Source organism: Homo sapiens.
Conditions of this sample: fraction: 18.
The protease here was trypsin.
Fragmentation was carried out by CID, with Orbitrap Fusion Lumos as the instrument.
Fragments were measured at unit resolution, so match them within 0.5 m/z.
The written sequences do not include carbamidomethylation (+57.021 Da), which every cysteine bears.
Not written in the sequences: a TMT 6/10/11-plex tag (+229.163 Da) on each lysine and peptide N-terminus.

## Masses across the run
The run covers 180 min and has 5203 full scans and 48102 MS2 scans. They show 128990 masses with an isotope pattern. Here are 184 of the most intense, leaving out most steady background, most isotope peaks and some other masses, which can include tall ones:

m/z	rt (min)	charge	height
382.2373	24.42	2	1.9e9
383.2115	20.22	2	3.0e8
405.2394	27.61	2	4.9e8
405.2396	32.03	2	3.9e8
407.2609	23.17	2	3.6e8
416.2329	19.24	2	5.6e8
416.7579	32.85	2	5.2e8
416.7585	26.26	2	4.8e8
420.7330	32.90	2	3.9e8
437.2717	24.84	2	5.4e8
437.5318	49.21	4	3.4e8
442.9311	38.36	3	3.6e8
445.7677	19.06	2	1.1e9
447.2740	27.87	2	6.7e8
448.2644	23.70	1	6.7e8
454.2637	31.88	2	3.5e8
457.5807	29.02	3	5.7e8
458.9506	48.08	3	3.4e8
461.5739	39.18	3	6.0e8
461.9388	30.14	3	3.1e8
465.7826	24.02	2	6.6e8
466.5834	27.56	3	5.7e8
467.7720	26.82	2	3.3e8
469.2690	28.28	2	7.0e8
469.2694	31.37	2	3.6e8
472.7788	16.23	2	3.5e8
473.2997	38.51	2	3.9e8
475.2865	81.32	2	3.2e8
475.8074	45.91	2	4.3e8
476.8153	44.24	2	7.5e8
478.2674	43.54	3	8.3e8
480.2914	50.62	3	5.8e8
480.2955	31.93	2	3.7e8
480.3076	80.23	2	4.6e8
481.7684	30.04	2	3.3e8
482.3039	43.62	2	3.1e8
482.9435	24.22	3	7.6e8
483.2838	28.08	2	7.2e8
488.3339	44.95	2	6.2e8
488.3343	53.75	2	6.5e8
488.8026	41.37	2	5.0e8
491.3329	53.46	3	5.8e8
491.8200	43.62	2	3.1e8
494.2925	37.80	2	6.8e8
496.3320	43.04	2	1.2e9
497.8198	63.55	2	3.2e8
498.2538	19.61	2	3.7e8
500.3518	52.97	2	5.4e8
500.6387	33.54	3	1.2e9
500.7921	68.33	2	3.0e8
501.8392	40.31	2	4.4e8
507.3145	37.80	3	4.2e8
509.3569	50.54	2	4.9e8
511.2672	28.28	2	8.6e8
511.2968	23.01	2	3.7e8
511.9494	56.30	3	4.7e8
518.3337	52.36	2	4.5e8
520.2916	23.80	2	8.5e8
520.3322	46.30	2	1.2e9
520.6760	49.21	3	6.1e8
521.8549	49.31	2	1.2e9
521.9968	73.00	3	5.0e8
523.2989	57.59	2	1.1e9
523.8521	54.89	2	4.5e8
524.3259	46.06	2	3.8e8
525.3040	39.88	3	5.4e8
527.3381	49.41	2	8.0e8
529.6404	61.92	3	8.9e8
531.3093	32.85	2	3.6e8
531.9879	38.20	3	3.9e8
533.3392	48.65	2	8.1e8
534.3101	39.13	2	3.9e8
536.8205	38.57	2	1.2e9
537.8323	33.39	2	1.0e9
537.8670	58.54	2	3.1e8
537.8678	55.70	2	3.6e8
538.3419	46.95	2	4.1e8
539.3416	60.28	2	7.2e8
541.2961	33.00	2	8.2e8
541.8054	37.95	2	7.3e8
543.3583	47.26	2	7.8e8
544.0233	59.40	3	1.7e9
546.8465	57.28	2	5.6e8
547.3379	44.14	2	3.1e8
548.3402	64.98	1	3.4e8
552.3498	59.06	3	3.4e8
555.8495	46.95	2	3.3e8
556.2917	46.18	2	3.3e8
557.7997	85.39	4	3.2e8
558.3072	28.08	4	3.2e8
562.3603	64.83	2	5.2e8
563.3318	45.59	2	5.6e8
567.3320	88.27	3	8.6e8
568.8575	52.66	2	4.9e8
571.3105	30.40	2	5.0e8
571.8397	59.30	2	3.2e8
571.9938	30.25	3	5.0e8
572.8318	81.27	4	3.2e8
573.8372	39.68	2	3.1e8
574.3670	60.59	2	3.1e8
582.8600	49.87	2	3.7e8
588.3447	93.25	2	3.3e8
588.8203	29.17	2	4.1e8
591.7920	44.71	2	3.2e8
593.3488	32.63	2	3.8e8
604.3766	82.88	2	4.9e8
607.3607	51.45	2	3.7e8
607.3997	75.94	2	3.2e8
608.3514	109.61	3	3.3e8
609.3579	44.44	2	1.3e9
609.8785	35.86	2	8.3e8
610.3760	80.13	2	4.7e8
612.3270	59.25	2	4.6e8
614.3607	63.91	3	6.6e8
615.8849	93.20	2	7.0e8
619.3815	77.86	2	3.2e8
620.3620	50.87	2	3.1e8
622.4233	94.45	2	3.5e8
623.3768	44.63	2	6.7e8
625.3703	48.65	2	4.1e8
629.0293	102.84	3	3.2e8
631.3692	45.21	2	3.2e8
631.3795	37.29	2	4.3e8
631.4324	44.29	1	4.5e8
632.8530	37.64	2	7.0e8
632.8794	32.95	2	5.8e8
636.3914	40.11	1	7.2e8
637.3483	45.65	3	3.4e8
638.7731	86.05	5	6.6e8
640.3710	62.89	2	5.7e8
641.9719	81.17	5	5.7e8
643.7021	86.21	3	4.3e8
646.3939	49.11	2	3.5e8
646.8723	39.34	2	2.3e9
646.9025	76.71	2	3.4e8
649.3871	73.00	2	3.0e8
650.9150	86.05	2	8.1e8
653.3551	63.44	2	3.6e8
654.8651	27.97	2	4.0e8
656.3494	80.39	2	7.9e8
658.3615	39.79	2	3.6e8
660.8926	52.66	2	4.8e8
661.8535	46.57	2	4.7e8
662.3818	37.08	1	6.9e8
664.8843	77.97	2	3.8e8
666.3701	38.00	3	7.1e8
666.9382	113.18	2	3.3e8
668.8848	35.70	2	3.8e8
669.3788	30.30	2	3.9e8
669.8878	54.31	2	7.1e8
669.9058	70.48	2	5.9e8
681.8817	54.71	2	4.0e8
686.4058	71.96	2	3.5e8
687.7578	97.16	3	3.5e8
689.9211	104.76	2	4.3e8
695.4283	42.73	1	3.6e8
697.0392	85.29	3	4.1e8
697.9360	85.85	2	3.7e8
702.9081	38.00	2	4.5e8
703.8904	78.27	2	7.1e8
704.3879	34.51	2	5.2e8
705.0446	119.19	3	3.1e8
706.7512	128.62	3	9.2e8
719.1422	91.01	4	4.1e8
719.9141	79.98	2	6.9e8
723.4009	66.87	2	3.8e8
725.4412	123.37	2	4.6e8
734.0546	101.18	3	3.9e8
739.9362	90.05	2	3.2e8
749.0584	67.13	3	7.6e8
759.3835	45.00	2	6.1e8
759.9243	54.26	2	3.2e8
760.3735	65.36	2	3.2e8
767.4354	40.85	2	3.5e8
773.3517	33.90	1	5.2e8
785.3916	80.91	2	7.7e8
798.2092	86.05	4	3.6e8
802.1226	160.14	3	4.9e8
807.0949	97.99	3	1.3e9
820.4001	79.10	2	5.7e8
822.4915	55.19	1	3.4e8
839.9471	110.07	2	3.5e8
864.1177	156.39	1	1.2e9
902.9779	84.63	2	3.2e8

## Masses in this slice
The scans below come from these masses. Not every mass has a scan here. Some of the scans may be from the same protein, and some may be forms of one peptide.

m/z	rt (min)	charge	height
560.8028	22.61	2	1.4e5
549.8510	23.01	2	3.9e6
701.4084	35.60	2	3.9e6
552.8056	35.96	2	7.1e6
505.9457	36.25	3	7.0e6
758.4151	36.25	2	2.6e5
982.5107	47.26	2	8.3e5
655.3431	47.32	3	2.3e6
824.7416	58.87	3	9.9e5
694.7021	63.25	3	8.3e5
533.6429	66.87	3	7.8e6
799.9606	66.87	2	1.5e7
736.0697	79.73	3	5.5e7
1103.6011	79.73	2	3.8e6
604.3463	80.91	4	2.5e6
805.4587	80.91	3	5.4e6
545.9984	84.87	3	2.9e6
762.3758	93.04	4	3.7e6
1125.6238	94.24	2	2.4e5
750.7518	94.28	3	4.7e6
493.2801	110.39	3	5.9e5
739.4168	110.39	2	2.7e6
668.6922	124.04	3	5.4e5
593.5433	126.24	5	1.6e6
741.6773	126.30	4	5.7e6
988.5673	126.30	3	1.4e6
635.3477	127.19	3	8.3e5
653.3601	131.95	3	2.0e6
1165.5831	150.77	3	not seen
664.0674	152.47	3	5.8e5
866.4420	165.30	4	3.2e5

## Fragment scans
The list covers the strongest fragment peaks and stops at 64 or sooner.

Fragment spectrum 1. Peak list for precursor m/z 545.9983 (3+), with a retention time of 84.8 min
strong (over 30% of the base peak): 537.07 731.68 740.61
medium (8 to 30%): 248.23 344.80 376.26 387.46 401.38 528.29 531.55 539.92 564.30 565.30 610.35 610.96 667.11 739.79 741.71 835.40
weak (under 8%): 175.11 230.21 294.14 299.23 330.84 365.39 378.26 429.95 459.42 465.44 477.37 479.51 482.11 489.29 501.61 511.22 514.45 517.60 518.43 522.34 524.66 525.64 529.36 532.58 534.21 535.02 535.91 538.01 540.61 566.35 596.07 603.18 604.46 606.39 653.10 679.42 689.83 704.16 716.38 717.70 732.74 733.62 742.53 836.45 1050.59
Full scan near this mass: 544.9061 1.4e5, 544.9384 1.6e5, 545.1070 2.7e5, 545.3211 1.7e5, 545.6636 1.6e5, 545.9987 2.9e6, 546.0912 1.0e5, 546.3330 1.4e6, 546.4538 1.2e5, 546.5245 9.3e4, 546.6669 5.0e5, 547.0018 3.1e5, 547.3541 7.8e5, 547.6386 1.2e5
Candidates, best first:
1. KTIGVDFLER: 0.99
Protein: Ras-related protein Rab-23 (RAB23, Q9ULC3)
Peak labels: 175.11 (y1), 344.80 (b2++), 401.38 (b3++), 479.51 (b5++), 528.29 (b6-NH3++ or b6-H2O++), 537.07 (b6++), 539.92 (parent-H2O+++), 564.30 (y4), 565.30 (y4 isotope), 610.35 (b7++), 667.11 (b8++), 679.42 (y5), 731.68 (b9++), 835.40 (y7)

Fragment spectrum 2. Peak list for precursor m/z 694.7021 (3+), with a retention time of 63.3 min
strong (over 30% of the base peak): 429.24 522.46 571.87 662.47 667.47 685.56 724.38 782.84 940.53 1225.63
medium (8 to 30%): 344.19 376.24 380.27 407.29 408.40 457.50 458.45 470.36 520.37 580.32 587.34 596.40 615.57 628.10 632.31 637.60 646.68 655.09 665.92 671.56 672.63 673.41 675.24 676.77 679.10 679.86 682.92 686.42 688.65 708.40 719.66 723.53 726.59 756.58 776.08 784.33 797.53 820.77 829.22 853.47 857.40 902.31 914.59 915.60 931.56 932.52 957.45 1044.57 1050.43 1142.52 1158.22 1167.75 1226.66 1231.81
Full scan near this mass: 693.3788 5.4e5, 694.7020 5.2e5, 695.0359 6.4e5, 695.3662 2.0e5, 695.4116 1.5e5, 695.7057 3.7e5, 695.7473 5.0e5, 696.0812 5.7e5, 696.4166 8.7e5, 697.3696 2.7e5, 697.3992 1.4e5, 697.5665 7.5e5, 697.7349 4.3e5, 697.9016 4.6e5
Candidates, best first:
1. RASTPDWVSEGPQPGLR: 0.99
Protein: Mitotic interactor and substrate of PLK1 (MISP, Q8IVT2)
Peak labels: 429.24 (a2 or b6++), 520.37 (y10++), 522.46 (b7++), 571.87 (b8++), 615.57 (b9++), 667.47 (y6), 708.40 (b11++), 719.66 (y13++), 724.38 (y7), 853.47 (y8), 857.40 (b6), 940.53 (y9), 1225.63 (y11), 1226.66 (y11 isotope)

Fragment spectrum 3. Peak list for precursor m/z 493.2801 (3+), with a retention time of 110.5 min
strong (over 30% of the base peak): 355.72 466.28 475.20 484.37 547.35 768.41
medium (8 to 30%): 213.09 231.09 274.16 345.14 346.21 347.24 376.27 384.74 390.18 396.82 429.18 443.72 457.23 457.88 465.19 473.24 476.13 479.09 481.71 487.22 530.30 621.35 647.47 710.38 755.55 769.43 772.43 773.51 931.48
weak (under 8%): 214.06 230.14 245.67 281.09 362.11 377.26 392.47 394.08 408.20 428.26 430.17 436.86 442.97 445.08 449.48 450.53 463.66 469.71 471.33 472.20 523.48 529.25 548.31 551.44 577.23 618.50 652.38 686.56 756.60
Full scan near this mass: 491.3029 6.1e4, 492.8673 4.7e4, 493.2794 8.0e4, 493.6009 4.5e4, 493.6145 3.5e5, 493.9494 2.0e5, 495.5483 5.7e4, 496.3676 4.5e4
Candidates, best first:
1. MFIFYGNK: 0.99
Protein: AP-2 complex subunit alpha-2 (AP2A2, O94973)
Peak labels: 274.16 (y3++), 355.72 (y4++), 376.27 (y1), 377.26 (y1 isotope), 384.74 (b4++), 429.18 (y5++), 457.23 (b5-H2O++), 466.28 (b5++), 473.24 (y2-NH3), 530.30 (y3-NH3), 547.35 (y3), 548.31 (y3 isotope), 621.35 (b3), 710.38 (y4), 768.41 (b4), 769.43 (b4 isotope), 931.48 (b5)

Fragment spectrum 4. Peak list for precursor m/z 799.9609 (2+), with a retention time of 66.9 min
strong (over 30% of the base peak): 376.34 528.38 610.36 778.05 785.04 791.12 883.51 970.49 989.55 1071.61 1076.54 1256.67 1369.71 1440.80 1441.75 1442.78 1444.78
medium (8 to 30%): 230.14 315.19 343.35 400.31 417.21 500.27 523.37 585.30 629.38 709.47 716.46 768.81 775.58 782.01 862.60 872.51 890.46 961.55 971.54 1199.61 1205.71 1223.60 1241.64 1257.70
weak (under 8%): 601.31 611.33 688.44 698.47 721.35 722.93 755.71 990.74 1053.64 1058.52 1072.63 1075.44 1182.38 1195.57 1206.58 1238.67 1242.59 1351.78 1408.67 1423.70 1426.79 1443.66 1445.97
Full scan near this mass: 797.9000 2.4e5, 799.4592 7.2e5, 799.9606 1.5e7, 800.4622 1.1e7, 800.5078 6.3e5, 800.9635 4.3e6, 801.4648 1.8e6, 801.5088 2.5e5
Candidates, best first:
1. IGQTSSSVSFK: 0.99
Protein: Integrin alpha-2 (ITGA2, P17301)
Peak labels: 315.19 (a1), 343.35 (b1), 376.34 (y1), 400.31 (b2), 500.27 (a3), 523.37 (y2), 528.38 (b3), 601.31 (a4), 610.36 (y3), 629.38 (b4), 688.44 (a5), 698.47 (b5-H2O), 709.47 (y4), 716.46 (b5), 791.12 (parent-H2O++), 872.51 (b7-H2O), 883.51 (y6), 890.46 (b7), 961.55 (a8), 970.49 (y7), 989.55 (b8), 990.74 (b8 isotope), 1053.64 (y8-H2O), 1058.52 (b9-H2O), 1071.61 (y8), 1072.63 (y8 isotope), 1076.54 (b9), 1195.57 (a10), 1199.61 (y9), 1205.71 (b10-H2O), 1223.60 (b10), 1238.67 (y10-H2O), 1256.67 (y10), 1257.70 (y10 isotope)

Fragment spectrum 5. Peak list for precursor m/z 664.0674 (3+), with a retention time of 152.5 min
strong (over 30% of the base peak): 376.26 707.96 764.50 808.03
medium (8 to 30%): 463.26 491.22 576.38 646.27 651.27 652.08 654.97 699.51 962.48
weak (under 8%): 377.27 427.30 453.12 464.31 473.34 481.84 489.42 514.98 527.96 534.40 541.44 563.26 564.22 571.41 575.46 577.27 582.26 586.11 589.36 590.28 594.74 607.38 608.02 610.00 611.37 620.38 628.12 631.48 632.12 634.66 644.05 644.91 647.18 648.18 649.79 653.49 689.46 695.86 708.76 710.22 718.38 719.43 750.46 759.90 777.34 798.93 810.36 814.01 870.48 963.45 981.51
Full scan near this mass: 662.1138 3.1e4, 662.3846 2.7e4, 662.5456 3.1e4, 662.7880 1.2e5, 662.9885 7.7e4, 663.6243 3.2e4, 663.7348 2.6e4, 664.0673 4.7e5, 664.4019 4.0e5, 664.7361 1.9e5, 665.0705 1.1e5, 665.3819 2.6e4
Candidates, best first:
1. TFEEILPEIIISK: 0.99
Protein: Serine/threonine-protein kinase haspin (HASPIN, Q8TF76)
Peak labels: 376.26 (y1), 377.27 (y1 isotope), 463.26 (y2), 464.31 (y2 isotope), 576.38 (y3), 577.27 (y3 isotope), 607.38 (b3), 651.27 (b9++), 689.46 (y4), 707.96 (b10++), 718.38 (b4-H2O), 764.50 (b11++), 808.03 (b12++), 962.48 (b6), 963.45 (b6 isotope)

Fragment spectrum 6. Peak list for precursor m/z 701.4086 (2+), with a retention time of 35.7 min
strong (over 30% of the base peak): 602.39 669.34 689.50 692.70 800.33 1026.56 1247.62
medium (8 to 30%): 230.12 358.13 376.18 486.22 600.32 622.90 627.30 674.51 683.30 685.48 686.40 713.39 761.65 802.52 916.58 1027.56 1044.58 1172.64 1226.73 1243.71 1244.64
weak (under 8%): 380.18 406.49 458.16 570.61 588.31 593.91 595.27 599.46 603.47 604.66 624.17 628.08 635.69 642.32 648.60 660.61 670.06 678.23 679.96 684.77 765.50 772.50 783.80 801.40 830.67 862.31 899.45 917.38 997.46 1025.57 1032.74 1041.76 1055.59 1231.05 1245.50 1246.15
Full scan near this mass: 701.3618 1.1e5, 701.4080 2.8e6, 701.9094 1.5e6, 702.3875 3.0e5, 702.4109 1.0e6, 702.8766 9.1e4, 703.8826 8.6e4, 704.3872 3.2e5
Candidates, best first:
1. QQNLSPEK: 0.99
Protein: Nuclear prelamin A recognition factor (NARF, Q9UHQ1)
Peak labels: 358.13 (b1), 376.18 (y1), 458.16 (a2), 486.22 (b2), 600.32 (b3), 602.39 (y3), 603.47 (y3 isotope), 685.48 (a4), 689.50 (y4), 692.70 (parent-H2O++), 713.39 (b4), 772.50 (a5), 800.33 (b5), 801.40 (b5 isotope), 802.52 (y5), 899.45 (y6-NH3), 916.58 (y6), 1026.56 (b7), 1027.56 (b7 isotope), 1044.58 (y7)

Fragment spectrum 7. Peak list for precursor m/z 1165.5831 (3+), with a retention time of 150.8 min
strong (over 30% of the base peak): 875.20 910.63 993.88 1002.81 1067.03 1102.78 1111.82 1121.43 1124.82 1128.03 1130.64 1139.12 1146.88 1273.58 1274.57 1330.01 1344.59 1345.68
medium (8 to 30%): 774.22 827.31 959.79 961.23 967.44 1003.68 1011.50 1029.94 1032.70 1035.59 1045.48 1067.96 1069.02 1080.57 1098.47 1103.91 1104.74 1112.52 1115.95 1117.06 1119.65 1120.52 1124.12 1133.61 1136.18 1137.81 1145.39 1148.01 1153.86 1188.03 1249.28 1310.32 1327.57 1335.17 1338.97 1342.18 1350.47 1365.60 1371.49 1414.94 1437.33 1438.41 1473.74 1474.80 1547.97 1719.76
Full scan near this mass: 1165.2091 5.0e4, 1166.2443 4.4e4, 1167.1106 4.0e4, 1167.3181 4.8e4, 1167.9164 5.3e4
Candidates, best first:
1. ALALGASTVM[+15.9949]M[+15.9949]GSLLAATTEAPGEYFFSDGVR: 0.60
Protein: Inosine-5'-monophosphate dehydrogenase 1 (IMPDH1, P20839), if the peptide is right
Peak labels: 827.31 (y7), 875.20 (b16++), 910.63 (b17++), 961.23 (b18++), 1002.81 (b19-H2O++), 1011.50 (b19++), 1067.03 (b20-H2O++), 1102.78 (b21-H2O++), 1111.82 (b21++), 1119.65 (y9), 1120.52 (y9 isotope), 1273.58 (y11), 1274.57 (y11 isotope), 1327.57 (y12-NH3), 1335.17 (b25++), 1344.59 (y12), 1345.68 (y12 isotope), 1473.74 (y13), 1474.80 (y13 isotope)

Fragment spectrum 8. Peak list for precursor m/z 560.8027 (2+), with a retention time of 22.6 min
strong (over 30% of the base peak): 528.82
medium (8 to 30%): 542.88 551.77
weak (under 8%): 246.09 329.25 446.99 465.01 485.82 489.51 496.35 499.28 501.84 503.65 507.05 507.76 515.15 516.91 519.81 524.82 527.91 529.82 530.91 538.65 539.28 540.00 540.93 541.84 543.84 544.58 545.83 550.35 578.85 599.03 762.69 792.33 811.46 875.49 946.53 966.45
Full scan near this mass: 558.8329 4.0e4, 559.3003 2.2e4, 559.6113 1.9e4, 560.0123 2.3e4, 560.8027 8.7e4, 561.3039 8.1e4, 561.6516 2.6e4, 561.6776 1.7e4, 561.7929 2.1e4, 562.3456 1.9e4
Candidates, best first:
1. VVGNM[+15.9949]EAR: 0.90
Protein: E3 ubiquitin-protein ligase AMFR (AMFR, Q9UKV5)
Peak labels: 246.09 (y2), 551.77 (parent-H2O++), 792.33 (y7), 875.49 (b6)

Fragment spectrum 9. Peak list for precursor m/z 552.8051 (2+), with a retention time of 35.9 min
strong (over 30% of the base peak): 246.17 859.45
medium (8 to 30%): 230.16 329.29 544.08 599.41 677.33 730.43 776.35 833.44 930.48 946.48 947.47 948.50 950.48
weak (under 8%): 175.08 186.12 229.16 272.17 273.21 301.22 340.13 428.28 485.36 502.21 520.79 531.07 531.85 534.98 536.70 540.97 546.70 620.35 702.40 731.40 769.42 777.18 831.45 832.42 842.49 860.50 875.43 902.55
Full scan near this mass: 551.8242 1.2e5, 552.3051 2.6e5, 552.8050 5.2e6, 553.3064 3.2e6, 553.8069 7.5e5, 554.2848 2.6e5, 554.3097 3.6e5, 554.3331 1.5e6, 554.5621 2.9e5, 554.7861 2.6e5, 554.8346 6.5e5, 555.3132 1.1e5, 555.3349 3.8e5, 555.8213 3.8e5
Compared with scan 8, this peptide measures about 16.00 Da lighter. Shared peaks include scan 8's y2. Shifted by that mass: scan 8's b6 to 859.45, y7 to 776.35.
Candidates, best first:
1. VVGNMEAR: 0.99
Protein: E3 ubiquitin-protein ligase AMFR (AMFR, Q9UKV5)
Peak labels: 175.08 (y1), 229.16 (y2-NH3), 246.17 (y2), 301.22 (a1), 329.29 (b1), 428.28 (b2), 485.36 (b3), 544.08 (parent-H2O++), 599.41 (b4), 677.33 (y6), 730.43 (b5), 731.40 (b5 isotope), 776.35 (y7), 777.18 (y7 isotope), 831.45 (a6), 859.45 (b6), 860.50 (b6 isotope), 930.48 (b7)

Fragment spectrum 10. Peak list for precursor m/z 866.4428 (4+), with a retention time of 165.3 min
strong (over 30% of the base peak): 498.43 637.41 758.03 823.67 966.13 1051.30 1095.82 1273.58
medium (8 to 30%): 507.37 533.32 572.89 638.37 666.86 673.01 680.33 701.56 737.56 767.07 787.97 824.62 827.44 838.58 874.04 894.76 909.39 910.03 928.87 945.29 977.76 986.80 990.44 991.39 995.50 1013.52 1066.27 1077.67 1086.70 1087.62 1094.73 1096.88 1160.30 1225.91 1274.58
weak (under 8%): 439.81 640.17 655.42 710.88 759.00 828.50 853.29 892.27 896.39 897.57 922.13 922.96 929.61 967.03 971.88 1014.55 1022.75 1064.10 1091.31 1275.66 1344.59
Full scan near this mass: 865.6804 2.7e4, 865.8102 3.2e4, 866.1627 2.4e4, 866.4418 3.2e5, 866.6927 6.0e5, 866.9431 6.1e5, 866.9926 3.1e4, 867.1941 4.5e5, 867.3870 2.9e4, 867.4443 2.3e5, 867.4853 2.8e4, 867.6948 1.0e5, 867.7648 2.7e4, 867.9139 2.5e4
Candidates, best first:
1. ALALGASTVMMGSLLAATTEAPGEYFFSDGVR: 0.99
Protein: Inosine-5'-monophosphate dehydrogenase 1 (IMPDH1, P20839)
Peak labels: 533.32 (y5), 637.41 (y11++ or b5-H2O), 655.42 (b5), 673.01 (y12++), 680.33 (y6), 737.56 (y13++), 767.07 (b14++), 787.97 (y14++), 823.67 (b15++), 827.44 (y7), 828.50 (y7 isotope), 838.58 (y15++), 874.04 (y16++), 894.76 (b17++), 909.39 (y17++), 945.29 (b18++), 966.13 (y18++), 986.80 (b19-H2O++), 990.44 (y8), 995.50 (b19++ or b9-H2O), 1013.52 (b9), 1014.55 (b9 isotope), 1022.75 (y19++), 1051.30 (b20-H2O++), 1066.27 (y20++), 1086.70 (b21-H2O++), 1094.73 (y21++), 1095.82 (b21++), 1160.30 (y22++), 1225.91 (y23++), 1273.58 (y11), 1274.58 (y11 isotope), 1344.59 (y12)

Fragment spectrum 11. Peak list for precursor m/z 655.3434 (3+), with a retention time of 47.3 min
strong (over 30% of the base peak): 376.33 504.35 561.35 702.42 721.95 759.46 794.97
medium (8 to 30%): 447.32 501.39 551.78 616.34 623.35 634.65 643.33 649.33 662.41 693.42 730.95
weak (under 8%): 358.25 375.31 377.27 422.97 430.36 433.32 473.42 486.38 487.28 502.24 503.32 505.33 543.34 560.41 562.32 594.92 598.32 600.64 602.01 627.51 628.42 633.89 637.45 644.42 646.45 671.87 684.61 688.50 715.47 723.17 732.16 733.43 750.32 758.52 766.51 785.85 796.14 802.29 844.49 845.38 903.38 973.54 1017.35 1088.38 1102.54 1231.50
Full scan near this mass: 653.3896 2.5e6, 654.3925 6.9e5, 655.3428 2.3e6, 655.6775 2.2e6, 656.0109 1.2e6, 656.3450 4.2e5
Candidates, best first:
1. ASLPCSQEEATGGAK: 0.99
Protein: Serine/threonine-protein kinase haspin (HASPIN, Q8TF76)
Peak labels: 376.33 (y1), 377.27 (y1 isotope), 447.32 (y2), 473.42 (a3), 486.38 (y3-H2O), 501.39 (b3), 502.24 (b3 isotope), 504.35 (y3), 505.33 (y3 isotope), 560.41 (y9++), 561.35 (y4), 562.32 (y4 isotope), 598.32 (b4), 616.34 (b9++), 649.33 (parent-H2O+++), 662.41 (y5), 693.42 (b11-H2O++), 702.42 (b11++), 715.47 (y6-H2O), 721.95 (b12-H2O++), 730.95 (b12++), 733.43 (y6), 758.52 (b5), 759.46 (b13++), 794.97 (b14++), 844.49 (y7-H2O), 973.54 (b7), 1102.54 (b8)

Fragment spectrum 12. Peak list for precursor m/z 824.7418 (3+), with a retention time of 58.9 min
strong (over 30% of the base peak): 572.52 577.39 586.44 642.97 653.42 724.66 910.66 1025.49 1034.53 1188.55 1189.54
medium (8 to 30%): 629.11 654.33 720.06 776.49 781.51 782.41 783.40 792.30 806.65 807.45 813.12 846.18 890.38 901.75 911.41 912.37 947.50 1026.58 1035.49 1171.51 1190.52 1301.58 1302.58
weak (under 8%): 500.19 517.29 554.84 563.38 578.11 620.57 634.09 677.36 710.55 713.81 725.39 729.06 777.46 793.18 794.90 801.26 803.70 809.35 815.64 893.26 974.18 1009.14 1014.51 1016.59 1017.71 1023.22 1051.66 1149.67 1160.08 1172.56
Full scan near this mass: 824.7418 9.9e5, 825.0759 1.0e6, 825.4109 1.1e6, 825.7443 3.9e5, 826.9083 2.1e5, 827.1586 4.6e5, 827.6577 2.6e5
Candidates, best first:
1. SSLCVNGSHIYNEEPQGPVR: 0.99
Protein: Rab11 family-interacting protein 5 (RAB11FIP5, Q9BXF6)
Peak labels: 517.29 (b3), 586.44 (b9++), 642.97 (b10++), 653.42 (y6), 654.33 (y6 isotope), 677.36 (b4), 720.06 (y12++), 724.66 (b11++), 776.49 (b5), 777.46 (b5 isotope), 781.51 (b12++), 782.41 (y7), 783.40 (y7 isotope), 792.30 (y14++), 846.18 (b13++), 890.38 (b6), 910.66 (b14++), 911.41 (y8), 912.37 (y8 isotope), 947.50 (b7), 1016.59 (b8-H2O), 1023.22 (b16++), 1025.49 (y9), 1026.58 (y9 isotope), 1034.53 (b8), 1035.49 (b8 isotope), 1051.66 (b17++), 1149.67 (b19++), 1171.51 (b9 or y10-NH3), 1188.55 (y10), 1189.54 (y10 isotope), 1301.58 (y11), 1302.58 (y11 isotope)

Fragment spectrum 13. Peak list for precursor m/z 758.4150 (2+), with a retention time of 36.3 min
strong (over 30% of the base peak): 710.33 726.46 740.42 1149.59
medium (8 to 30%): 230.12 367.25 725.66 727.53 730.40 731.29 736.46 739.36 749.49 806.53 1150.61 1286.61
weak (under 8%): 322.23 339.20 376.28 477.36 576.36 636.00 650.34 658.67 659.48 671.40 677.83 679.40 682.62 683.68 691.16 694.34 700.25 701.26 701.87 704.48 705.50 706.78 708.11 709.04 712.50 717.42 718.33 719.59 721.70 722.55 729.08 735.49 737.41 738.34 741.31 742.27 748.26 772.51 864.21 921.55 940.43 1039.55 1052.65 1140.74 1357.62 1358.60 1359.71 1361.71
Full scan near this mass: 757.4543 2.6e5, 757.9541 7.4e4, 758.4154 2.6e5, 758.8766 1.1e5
Candidates, best first:
1. HPMDTEVTK: 0.99
Protein: AP-2 complex subunit alpha-2 (AP2A2, O94973)
Peak labels: 339.20 (a1), 367.25 (b1), 376.28 (y1), 477.36 (y2), 576.36 (y3), 710.33 (b4), 749.49 (parent-H2O++), 806.53 (y5), 921.55 (y6), 940.43 (b6), 1039.55 (b7), 1052.65 (y7), 1149.59 (y8), 1150.61 (y8 isotope)

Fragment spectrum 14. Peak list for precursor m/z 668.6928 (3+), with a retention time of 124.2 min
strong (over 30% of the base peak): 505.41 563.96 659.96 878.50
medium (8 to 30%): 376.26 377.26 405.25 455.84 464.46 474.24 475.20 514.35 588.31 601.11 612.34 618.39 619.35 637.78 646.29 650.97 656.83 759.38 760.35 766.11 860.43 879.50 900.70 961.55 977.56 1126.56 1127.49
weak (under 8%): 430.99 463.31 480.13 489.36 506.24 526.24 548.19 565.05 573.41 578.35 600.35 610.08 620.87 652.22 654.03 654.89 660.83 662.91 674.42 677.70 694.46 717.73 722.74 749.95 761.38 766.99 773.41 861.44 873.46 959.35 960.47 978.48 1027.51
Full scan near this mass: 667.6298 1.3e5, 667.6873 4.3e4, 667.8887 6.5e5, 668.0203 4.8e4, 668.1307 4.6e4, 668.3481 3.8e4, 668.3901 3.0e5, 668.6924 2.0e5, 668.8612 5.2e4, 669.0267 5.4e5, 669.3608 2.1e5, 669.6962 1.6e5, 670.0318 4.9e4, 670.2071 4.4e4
Candidates, best first:
1. EAEPNASVVPPPLPATW: 0.90
Protein: [F-actin]-monooxygenase MICAL3 (MICAL3, Q7RTP6)
Peak labels: 474.24 (y4), 505.41 (b8-H2O++), 514.35 (b8++), 563.96 (b9++), 612.34 (b10++), 766.11 (b13++), 860.43 (y8-H2O), 861.44 (y8-H2O isotope), 878.50 (y8), 879.50 (y8 isotope), 900.70 (b16++), 977.56 (y9), 978.48 (y9 isotope), 1027.51 (b8), 1126.56 (b9), 1127.49 (b9 isotope)

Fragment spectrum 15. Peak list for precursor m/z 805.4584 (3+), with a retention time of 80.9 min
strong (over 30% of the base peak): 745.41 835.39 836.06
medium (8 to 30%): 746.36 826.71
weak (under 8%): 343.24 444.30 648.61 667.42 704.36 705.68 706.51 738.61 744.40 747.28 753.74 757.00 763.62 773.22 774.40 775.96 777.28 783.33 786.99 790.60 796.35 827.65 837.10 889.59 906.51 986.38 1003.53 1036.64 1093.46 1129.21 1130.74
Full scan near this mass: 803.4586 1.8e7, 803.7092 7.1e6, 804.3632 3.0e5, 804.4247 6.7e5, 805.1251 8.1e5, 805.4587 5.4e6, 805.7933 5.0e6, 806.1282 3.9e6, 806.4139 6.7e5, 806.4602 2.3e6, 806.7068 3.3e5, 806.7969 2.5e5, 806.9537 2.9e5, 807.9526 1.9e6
Candidates, best first:
1. ITWDPPKDNGGATINK: 0.99
Protein: Fibronectin type-III domain-containing protein 3A (FNDC3A, Q9Y2H6)
Peak labels: 706.51 (b8++), 738.61 (y10++), 745.41 (b4), 746.36 (b4 isotope), 786.99 (y11++), 826.71 (y12-H2O++), 835.39 (y12++), 1003.53 (y8), 1036.64 (y15++)

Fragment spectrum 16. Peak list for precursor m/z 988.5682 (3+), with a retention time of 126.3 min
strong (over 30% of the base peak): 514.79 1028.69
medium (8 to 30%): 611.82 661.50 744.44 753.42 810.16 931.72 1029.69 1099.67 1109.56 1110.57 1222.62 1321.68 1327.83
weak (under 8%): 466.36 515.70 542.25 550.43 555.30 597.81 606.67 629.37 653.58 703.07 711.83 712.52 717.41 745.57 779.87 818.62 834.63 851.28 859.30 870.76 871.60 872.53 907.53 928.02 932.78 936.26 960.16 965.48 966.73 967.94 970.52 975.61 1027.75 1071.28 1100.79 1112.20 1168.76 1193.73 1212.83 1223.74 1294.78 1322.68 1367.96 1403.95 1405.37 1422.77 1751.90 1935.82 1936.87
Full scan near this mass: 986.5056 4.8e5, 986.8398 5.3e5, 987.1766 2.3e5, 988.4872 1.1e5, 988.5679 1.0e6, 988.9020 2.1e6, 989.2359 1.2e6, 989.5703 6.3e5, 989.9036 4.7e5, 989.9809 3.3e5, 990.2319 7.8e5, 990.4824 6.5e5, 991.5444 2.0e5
Candidates, best first:
1. AQLSDYSDIVTTLDLAPPTKK: 0.99
Protein: Double-strand-break repair protein rad21 homolog (RAD21, O60216)
Peak labels: 466.36 (y4++), 514.79 (y10+++ or y5++), 550.43 (y6++), 611.82 (b9++), 629.37 (b4), 661.50 (b10++), 703.07 (b11-H2O++), 711.83 (b11++), 744.44 (b5), 745.57 (b5 isotope), 753.42 (b12-H2O++), 810.16 (b13-H2O++), 834.63 (y3), 871.60 (y12++), 907.53 (b6), 928.02 (y13++), 931.72 (y4), 932.78 (y4 isotope), 1028.69 (y5), 1029.69 (y5 isotope), 1099.67 (y6), 1100.79 (y6 isotope), 1109.56 (b8), 1212.83 (y7), 1222.62 (b9), 1223.74 (b9 isotope), 1294.78 (b20++), 1321.68 (b10), 1322.68 (b10 isotope), 1327.83 (y8), 1422.77 (b11), 1751.90 (b14)

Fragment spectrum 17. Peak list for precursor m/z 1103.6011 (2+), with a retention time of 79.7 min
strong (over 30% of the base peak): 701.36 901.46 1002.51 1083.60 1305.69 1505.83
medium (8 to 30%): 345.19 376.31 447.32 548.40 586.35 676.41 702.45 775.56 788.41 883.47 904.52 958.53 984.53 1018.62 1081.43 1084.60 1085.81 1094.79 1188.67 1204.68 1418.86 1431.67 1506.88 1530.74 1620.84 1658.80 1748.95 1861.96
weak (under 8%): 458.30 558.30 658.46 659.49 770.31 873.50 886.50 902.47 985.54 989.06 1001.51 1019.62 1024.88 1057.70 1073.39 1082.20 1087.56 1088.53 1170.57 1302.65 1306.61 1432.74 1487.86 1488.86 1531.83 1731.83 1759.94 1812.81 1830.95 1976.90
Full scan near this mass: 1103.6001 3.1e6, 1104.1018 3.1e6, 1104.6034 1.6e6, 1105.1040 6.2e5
Candidates, best first:
1. DIQDSLTVSNEVQTAK: 0.99
Protein: F-actin-capping protein subunit alpha-2 (CAPZA2, P47755)
Peak labels: 345.19 (b1), 376.31 (y1), 447.32 (y2), 458.30 (b2), 548.40 (y3), 558.30 (a3), 586.35 (b3), 658.46 (y4-H2O), 659.49 (y4-NH3), 676.41 (y4), 701.36 (b4), 702.45 (b4 isotope), 770.31 (b5-H2O), 775.56 (y5), 788.41 (b5), 873.50 (a6), 883.47 (b6-H2O), 886.50 (y6-H2O), 901.46 (b6), 902.47 (b6 isotope), 904.52 (y6), 984.53 (b7-H2O), 1001.51 (y7-NH3), 1002.51 (b7), 1018.62 (y7), 1019.62 (y7 isotope), 1083.60 (b8-H2O), 1087.56 (y8-H2O), 1094.79 (parent-H2O++), 1170.57 (b9-H2O), 1188.67 (b9), 1204.68 (y9), 1302.65 (b10), 1305.69 (y10), 1306.61 (y10 isotope), 1418.86 (y11), 1431.67 (b11), 1432.74 (b11 isotope), 1487.86 (y12-H2O), 1505.83 (y12), 1506.88 (y12 isotope), 1530.74 (b12), 1531.83 (b12 isotope), 1620.84 (y13), 1658.80 (b13), 1748.95 (y14), 1759.94 (b14), 1812.81 (b15-H2O), 1830.95 (b15), 1861.96 (y15)

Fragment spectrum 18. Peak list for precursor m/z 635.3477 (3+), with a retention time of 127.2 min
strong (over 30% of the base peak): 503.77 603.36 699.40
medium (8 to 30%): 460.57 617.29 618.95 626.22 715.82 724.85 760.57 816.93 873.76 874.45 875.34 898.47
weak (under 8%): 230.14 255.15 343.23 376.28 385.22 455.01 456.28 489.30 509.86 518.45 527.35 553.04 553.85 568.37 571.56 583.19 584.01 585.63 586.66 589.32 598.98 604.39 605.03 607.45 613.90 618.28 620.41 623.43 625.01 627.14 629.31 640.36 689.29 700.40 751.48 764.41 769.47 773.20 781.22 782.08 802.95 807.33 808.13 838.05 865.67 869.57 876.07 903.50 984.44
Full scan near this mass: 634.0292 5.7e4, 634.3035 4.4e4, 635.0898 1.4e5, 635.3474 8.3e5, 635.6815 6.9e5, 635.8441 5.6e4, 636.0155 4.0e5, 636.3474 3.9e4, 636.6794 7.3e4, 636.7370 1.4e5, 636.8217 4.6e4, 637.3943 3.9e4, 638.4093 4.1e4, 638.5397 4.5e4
Candidates, best first:
1. ILQDVADEEIAALPR plus a sodium ion in place of a proton (+21.982 Da), site not determined: 0.90
Protein: Small ribosomal subunit protein uS14m (MRPS14, O60783)
Peak labels: 343.23 (b1), 503.77 (b7++), 527.35 (y5), 553.85 (y10++), 603.36 (y11++), 640.36 (y6), 699.40 (b4), 700.40 (b4 isotope), 715.82 (b11-H2O++ or y13-H2O++), 724.85 (y13++ or b11++), 760.57 (b12++), 769.47 (y7), 816.93 (b13++), 869.57 (b6), 898.47 (y8)

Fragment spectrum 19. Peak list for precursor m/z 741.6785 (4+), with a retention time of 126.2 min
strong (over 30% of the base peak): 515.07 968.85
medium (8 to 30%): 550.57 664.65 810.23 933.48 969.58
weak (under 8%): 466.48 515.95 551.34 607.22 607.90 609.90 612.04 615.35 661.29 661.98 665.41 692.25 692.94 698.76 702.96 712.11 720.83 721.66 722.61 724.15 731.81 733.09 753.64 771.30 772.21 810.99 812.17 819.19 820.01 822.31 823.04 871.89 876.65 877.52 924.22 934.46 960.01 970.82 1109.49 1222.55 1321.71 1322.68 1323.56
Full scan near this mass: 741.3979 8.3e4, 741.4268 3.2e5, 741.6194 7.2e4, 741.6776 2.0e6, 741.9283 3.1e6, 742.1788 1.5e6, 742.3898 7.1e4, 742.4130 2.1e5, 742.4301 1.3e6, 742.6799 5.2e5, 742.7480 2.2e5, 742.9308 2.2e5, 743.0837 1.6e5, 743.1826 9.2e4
The same neutral mass as scan 16, at another charge and at about the same time. Shared peaks include that scan's b10, b10++, y4++ and y6++.
Candidates, best first:
1. AQLSDYSDIVTTLDLAPPTKK: 0.99
Protein: Double-strand-break repair protein rad21 homolog (RAD21, O60216)
Peak labels: 466.48 (y4++), 515.07 (y5++ or y10+++), 550.57 (y6++), 661.29 (b10++), 664.65 (y8++), 810.23 (b13-H2O++), 819.19 (b13++), 822.31 (y11++), 876.65 (b14++), 933.48 (b15++), 968.85 (b16++), 1321.71 (b10), 1322.68 (b10 isotope)

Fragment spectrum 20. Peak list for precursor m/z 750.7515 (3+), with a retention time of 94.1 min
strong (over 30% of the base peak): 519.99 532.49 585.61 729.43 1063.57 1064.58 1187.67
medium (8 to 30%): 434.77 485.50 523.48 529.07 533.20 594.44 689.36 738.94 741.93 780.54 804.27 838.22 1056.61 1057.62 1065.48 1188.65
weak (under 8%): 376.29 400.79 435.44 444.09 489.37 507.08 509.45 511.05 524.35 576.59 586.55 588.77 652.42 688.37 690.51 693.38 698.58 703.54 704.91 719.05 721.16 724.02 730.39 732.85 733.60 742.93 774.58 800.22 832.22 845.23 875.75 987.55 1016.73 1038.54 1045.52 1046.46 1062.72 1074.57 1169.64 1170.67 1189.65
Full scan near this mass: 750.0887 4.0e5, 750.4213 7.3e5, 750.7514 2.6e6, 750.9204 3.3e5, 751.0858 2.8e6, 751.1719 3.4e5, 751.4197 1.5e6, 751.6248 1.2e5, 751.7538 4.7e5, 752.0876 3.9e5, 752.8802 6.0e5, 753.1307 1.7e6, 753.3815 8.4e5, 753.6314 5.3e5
Candidates, best first:
1. LNLQTSTSIPNVTEM[+15.9949]K: 0.90
Protein: Integrin alpha-2 (ITGA2, P17301)
Peak labels: 376.29 (y1), 523.48 (y2), 524.35 (y2 isotope), 529.07 (b8-H2O++), 532.49 (y7++), 585.61 (b9-H2O++), 594.44 (b9++), 652.42 (y3), 698.58 (b4), 987.55 (b7), 1045.52 (y7-H2O), 1046.46 (y7-H2O isotope), 1056.61 (b8-H2O), 1057.62 (b8-H2O isotope), 1063.57 (y7), 1064.58 (y7 isotope), 1074.57 (b8), 1187.67 (b9), 1188.65 (b9 isotope)

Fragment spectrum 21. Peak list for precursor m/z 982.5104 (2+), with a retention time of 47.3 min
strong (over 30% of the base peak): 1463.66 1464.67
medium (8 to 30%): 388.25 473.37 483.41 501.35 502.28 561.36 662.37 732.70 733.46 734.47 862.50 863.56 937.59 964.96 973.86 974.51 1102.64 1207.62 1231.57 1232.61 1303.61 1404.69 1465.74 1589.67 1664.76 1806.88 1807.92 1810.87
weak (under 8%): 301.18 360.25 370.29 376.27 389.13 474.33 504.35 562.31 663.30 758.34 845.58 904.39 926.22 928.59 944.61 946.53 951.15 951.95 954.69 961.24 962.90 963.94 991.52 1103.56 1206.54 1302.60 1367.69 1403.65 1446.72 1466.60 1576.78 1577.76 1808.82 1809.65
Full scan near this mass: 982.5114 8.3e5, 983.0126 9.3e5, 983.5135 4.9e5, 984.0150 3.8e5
The same neutral mass as scan 11, in a different charge state and at about the same time. Shared peaks include scan 11's b3, b5, b8, y1, y3, y4, y5 and y6.
Candidates, best first:
1. ASLPCSQEEATGGAK: 0.99
Protein: Serine/threonine-protein kinase haspin (HASPIN, Q8TF76)
Peak labels: 301.18 (b1), 360.25 (a2), 370.29 (b2-H2O), 376.27 (y1), 388.25 (b2), 389.13 (b2 isotope), 473.37 (a3), 483.41 (b3-H2O), 501.35 (b3), 502.28 (b3 isotope), 504.35 (y3), 561.36 (y4), 662.37 (y5), 663.30 (y5 isotope), 732.70 (y12++), 733.46 (y6), 758.34 (b5), 862.50 (y7), 973.86 (parent-H2O++), 991.52 (y8), 1102.64 (b8), 1103.56 (b8 isotope), 1206.54 (y10), 1231.57 (b9), 1302.60 (b10), 1403.65 (b11), 1446.72 (y12-NH3), 1463.66 (y12), 1576.78 (y13)

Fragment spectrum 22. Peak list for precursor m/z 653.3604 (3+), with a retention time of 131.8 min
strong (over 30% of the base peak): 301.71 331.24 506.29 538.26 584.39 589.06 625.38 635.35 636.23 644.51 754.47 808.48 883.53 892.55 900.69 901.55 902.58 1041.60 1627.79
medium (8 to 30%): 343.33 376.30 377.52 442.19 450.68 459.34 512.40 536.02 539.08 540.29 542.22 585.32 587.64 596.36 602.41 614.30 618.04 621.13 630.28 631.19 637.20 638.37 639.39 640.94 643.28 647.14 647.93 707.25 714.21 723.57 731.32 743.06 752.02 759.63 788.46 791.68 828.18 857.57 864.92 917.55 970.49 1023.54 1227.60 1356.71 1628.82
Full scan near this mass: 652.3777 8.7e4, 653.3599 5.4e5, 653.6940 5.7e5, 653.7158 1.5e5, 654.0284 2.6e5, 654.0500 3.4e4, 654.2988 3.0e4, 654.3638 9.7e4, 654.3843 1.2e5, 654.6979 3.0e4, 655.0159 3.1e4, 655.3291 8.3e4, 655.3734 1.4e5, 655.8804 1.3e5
Candidates, best first:
1. ILQAVESAWEGVDRR: 0.99
Protein: Activating signal cointegrator 1 complex subunit 2 (ASCC2, Q9H1I8)
Peak labels: 301.71 (y5++), 331.24 (y2), 343.33 (b1), 459.34 (y7++), 512.40 (b8-H2O++), 538.26 (y9++), 584.39 (b3), 602.41 (y5), 614.30 (b9++), 638.37 (b4-NH3), 643.28 (y11-H2O++), 707.25 (b11++), 731.32 (y6), 743.06 (y13-H2O++), 752.02 (y13++), 754.47 (b5), 808.48 (y14++), 883.53 (b6), 892.55 (b14++), 917.55 (y7), 970.49 (b7 or y8-H2O), 1023.54 (b8-H2O), 1041.60 (b8), 1227.60 (b9), 1356.71 (b10), 1627.79 (b13), 1628.82 (b13 isotope)

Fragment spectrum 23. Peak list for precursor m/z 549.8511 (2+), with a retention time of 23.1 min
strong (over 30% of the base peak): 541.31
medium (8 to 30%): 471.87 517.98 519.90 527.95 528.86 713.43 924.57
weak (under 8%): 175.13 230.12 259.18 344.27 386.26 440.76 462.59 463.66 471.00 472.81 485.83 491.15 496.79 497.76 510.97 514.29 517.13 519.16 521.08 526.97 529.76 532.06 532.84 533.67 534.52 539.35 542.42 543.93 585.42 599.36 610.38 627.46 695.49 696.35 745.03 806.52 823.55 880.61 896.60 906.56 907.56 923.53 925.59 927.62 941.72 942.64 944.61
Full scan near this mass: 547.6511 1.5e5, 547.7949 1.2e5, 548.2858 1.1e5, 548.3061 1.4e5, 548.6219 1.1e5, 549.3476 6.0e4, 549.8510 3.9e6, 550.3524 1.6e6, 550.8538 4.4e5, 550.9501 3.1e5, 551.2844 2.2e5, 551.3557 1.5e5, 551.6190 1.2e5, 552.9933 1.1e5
Candidates, best first:
1. RQLPVTR: 0.95
Protein: F-actin-capping protein subunit alpha-2 (CAPZA2, P47755) (or a close relative)
Peak labels: 175.13 (y1), 386.26 (b1), 514.29 (b2), 541.31 (parent-H2O++), 585.42 (y5), 610.38 (b3-NH3), 627.46 (b3), 713.43 (y6), 806.52 (b5-NH3), 906.56 (b6-H2O), 924.57 (b6), 925.59 (b6 isotope)

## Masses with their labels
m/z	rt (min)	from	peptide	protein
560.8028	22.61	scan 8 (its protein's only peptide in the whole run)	VVGNM[+15.9949]EAR	AMFR (rests on one peptide)
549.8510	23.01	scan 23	RQLPVTR	CAPZA2 (or a close relative)
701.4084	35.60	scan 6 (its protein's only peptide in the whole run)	QQNLSPEK	NARF (rests on one peptide)
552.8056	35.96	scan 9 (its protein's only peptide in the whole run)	VVGNMEAR	AMFR (rests on one peptide)
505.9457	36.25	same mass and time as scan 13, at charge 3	HPMDTEVTK	AP2A2
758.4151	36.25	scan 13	HPMDTEVTK	AP2A2
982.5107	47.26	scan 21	ASLPCSQEEATGGAK	HASPIN
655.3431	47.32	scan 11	ASLPCSQEEATGGAK	HASPIN
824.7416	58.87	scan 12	SSLCVNGSHIYNEEPQGPVR	RAB11FIP5
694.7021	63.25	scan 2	RASTPDWVSEGPQPGLR	MISP
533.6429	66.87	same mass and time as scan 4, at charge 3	IGQTSSSVSFK	ITGA2
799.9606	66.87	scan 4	IGQTSSSVSFK	ITGA2
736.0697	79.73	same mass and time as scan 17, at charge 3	DIQDSLTVSNEVQTAK	CAPZA2
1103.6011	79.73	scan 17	DIQDSLTVSNEVQTAK	CAPZA2
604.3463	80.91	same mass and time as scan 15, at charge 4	ITWDPPKDNGGATINK	FNDC3A
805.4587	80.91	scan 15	ITWDPPKDNGGATINK	FNDC3A
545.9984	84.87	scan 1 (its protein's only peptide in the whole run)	KTIGVDFLER	RAB23 (rests on one peptide)
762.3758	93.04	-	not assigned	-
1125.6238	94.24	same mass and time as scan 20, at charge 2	LNLQTSTSIPNVTEM[+15.9949]K	ITGA2
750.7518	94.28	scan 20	LNLQTSTSIPNVTEM[+15.9949]K	ITGA2
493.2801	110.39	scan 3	MFIFYGNK	AP2A2
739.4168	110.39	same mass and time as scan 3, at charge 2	MFIFYGNK	AP2A2
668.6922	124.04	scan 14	EAEPNASVVPPPLPATW	MICAL3
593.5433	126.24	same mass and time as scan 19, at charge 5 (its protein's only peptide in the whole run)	AQLSDYSDIVTTLDLAPPTKK	RAD21 (rests on one peptide)
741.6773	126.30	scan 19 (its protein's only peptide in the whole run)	AQLSDYSDIVTTLDLAPPTKK	RAD21 (rests on one peptide)
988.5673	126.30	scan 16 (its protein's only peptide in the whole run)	AQLSDYSDIVTTLDLAPPTKK	RAD21 (rests on one peptide)
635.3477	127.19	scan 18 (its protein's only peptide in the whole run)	ILQDVADEEIAALPR with a sodium ion in place of a proton (+21.982 Da); the site is not settled	MRPS14 (rests on one peptide)
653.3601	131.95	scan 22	ILQAVESAWEGVDRR	ASCC2
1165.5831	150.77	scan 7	ALALGASTVM[+15.9949]M[+15.9949]GSLLAATTEAPGEYFFSDGVR (uncertain)	IMPDH1, if the peptide is right
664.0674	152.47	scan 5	TFEEILPEIIISK	HASPIN
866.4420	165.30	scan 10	ALALGASTVMMGSLLAATTEAPGEYFFSDGVR	IMPDH1

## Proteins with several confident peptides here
- Scans 3 and 13: 2 peptides of AP-2 complex subunit alpha-2 (AP2A2, O94973). These scans cover residues 738-745 and 859-867 of its 939 residues.
- Scans 4 and 20: 2 peptides of Integrin alpha-2 (ITGA2, P17301). These scans cover residues 95-110 and 1028-1038 of its 1181 residues.
- Scans 5, 11 and 21: 2 peptides of Serine/threonine-protein kinase haspin (HASPIN, Q8TF76). These scans cover residues 215-229 and 528-540 of its 798 residues.
- Scans 17 and 23: 2 peptides of F-actin-capping protein subunit alpha-2 (CAPZA2, P47755). These scans cover residues 211-226 and 260-266 of its 286 residues. 1 of the peptides could also come from a close relative.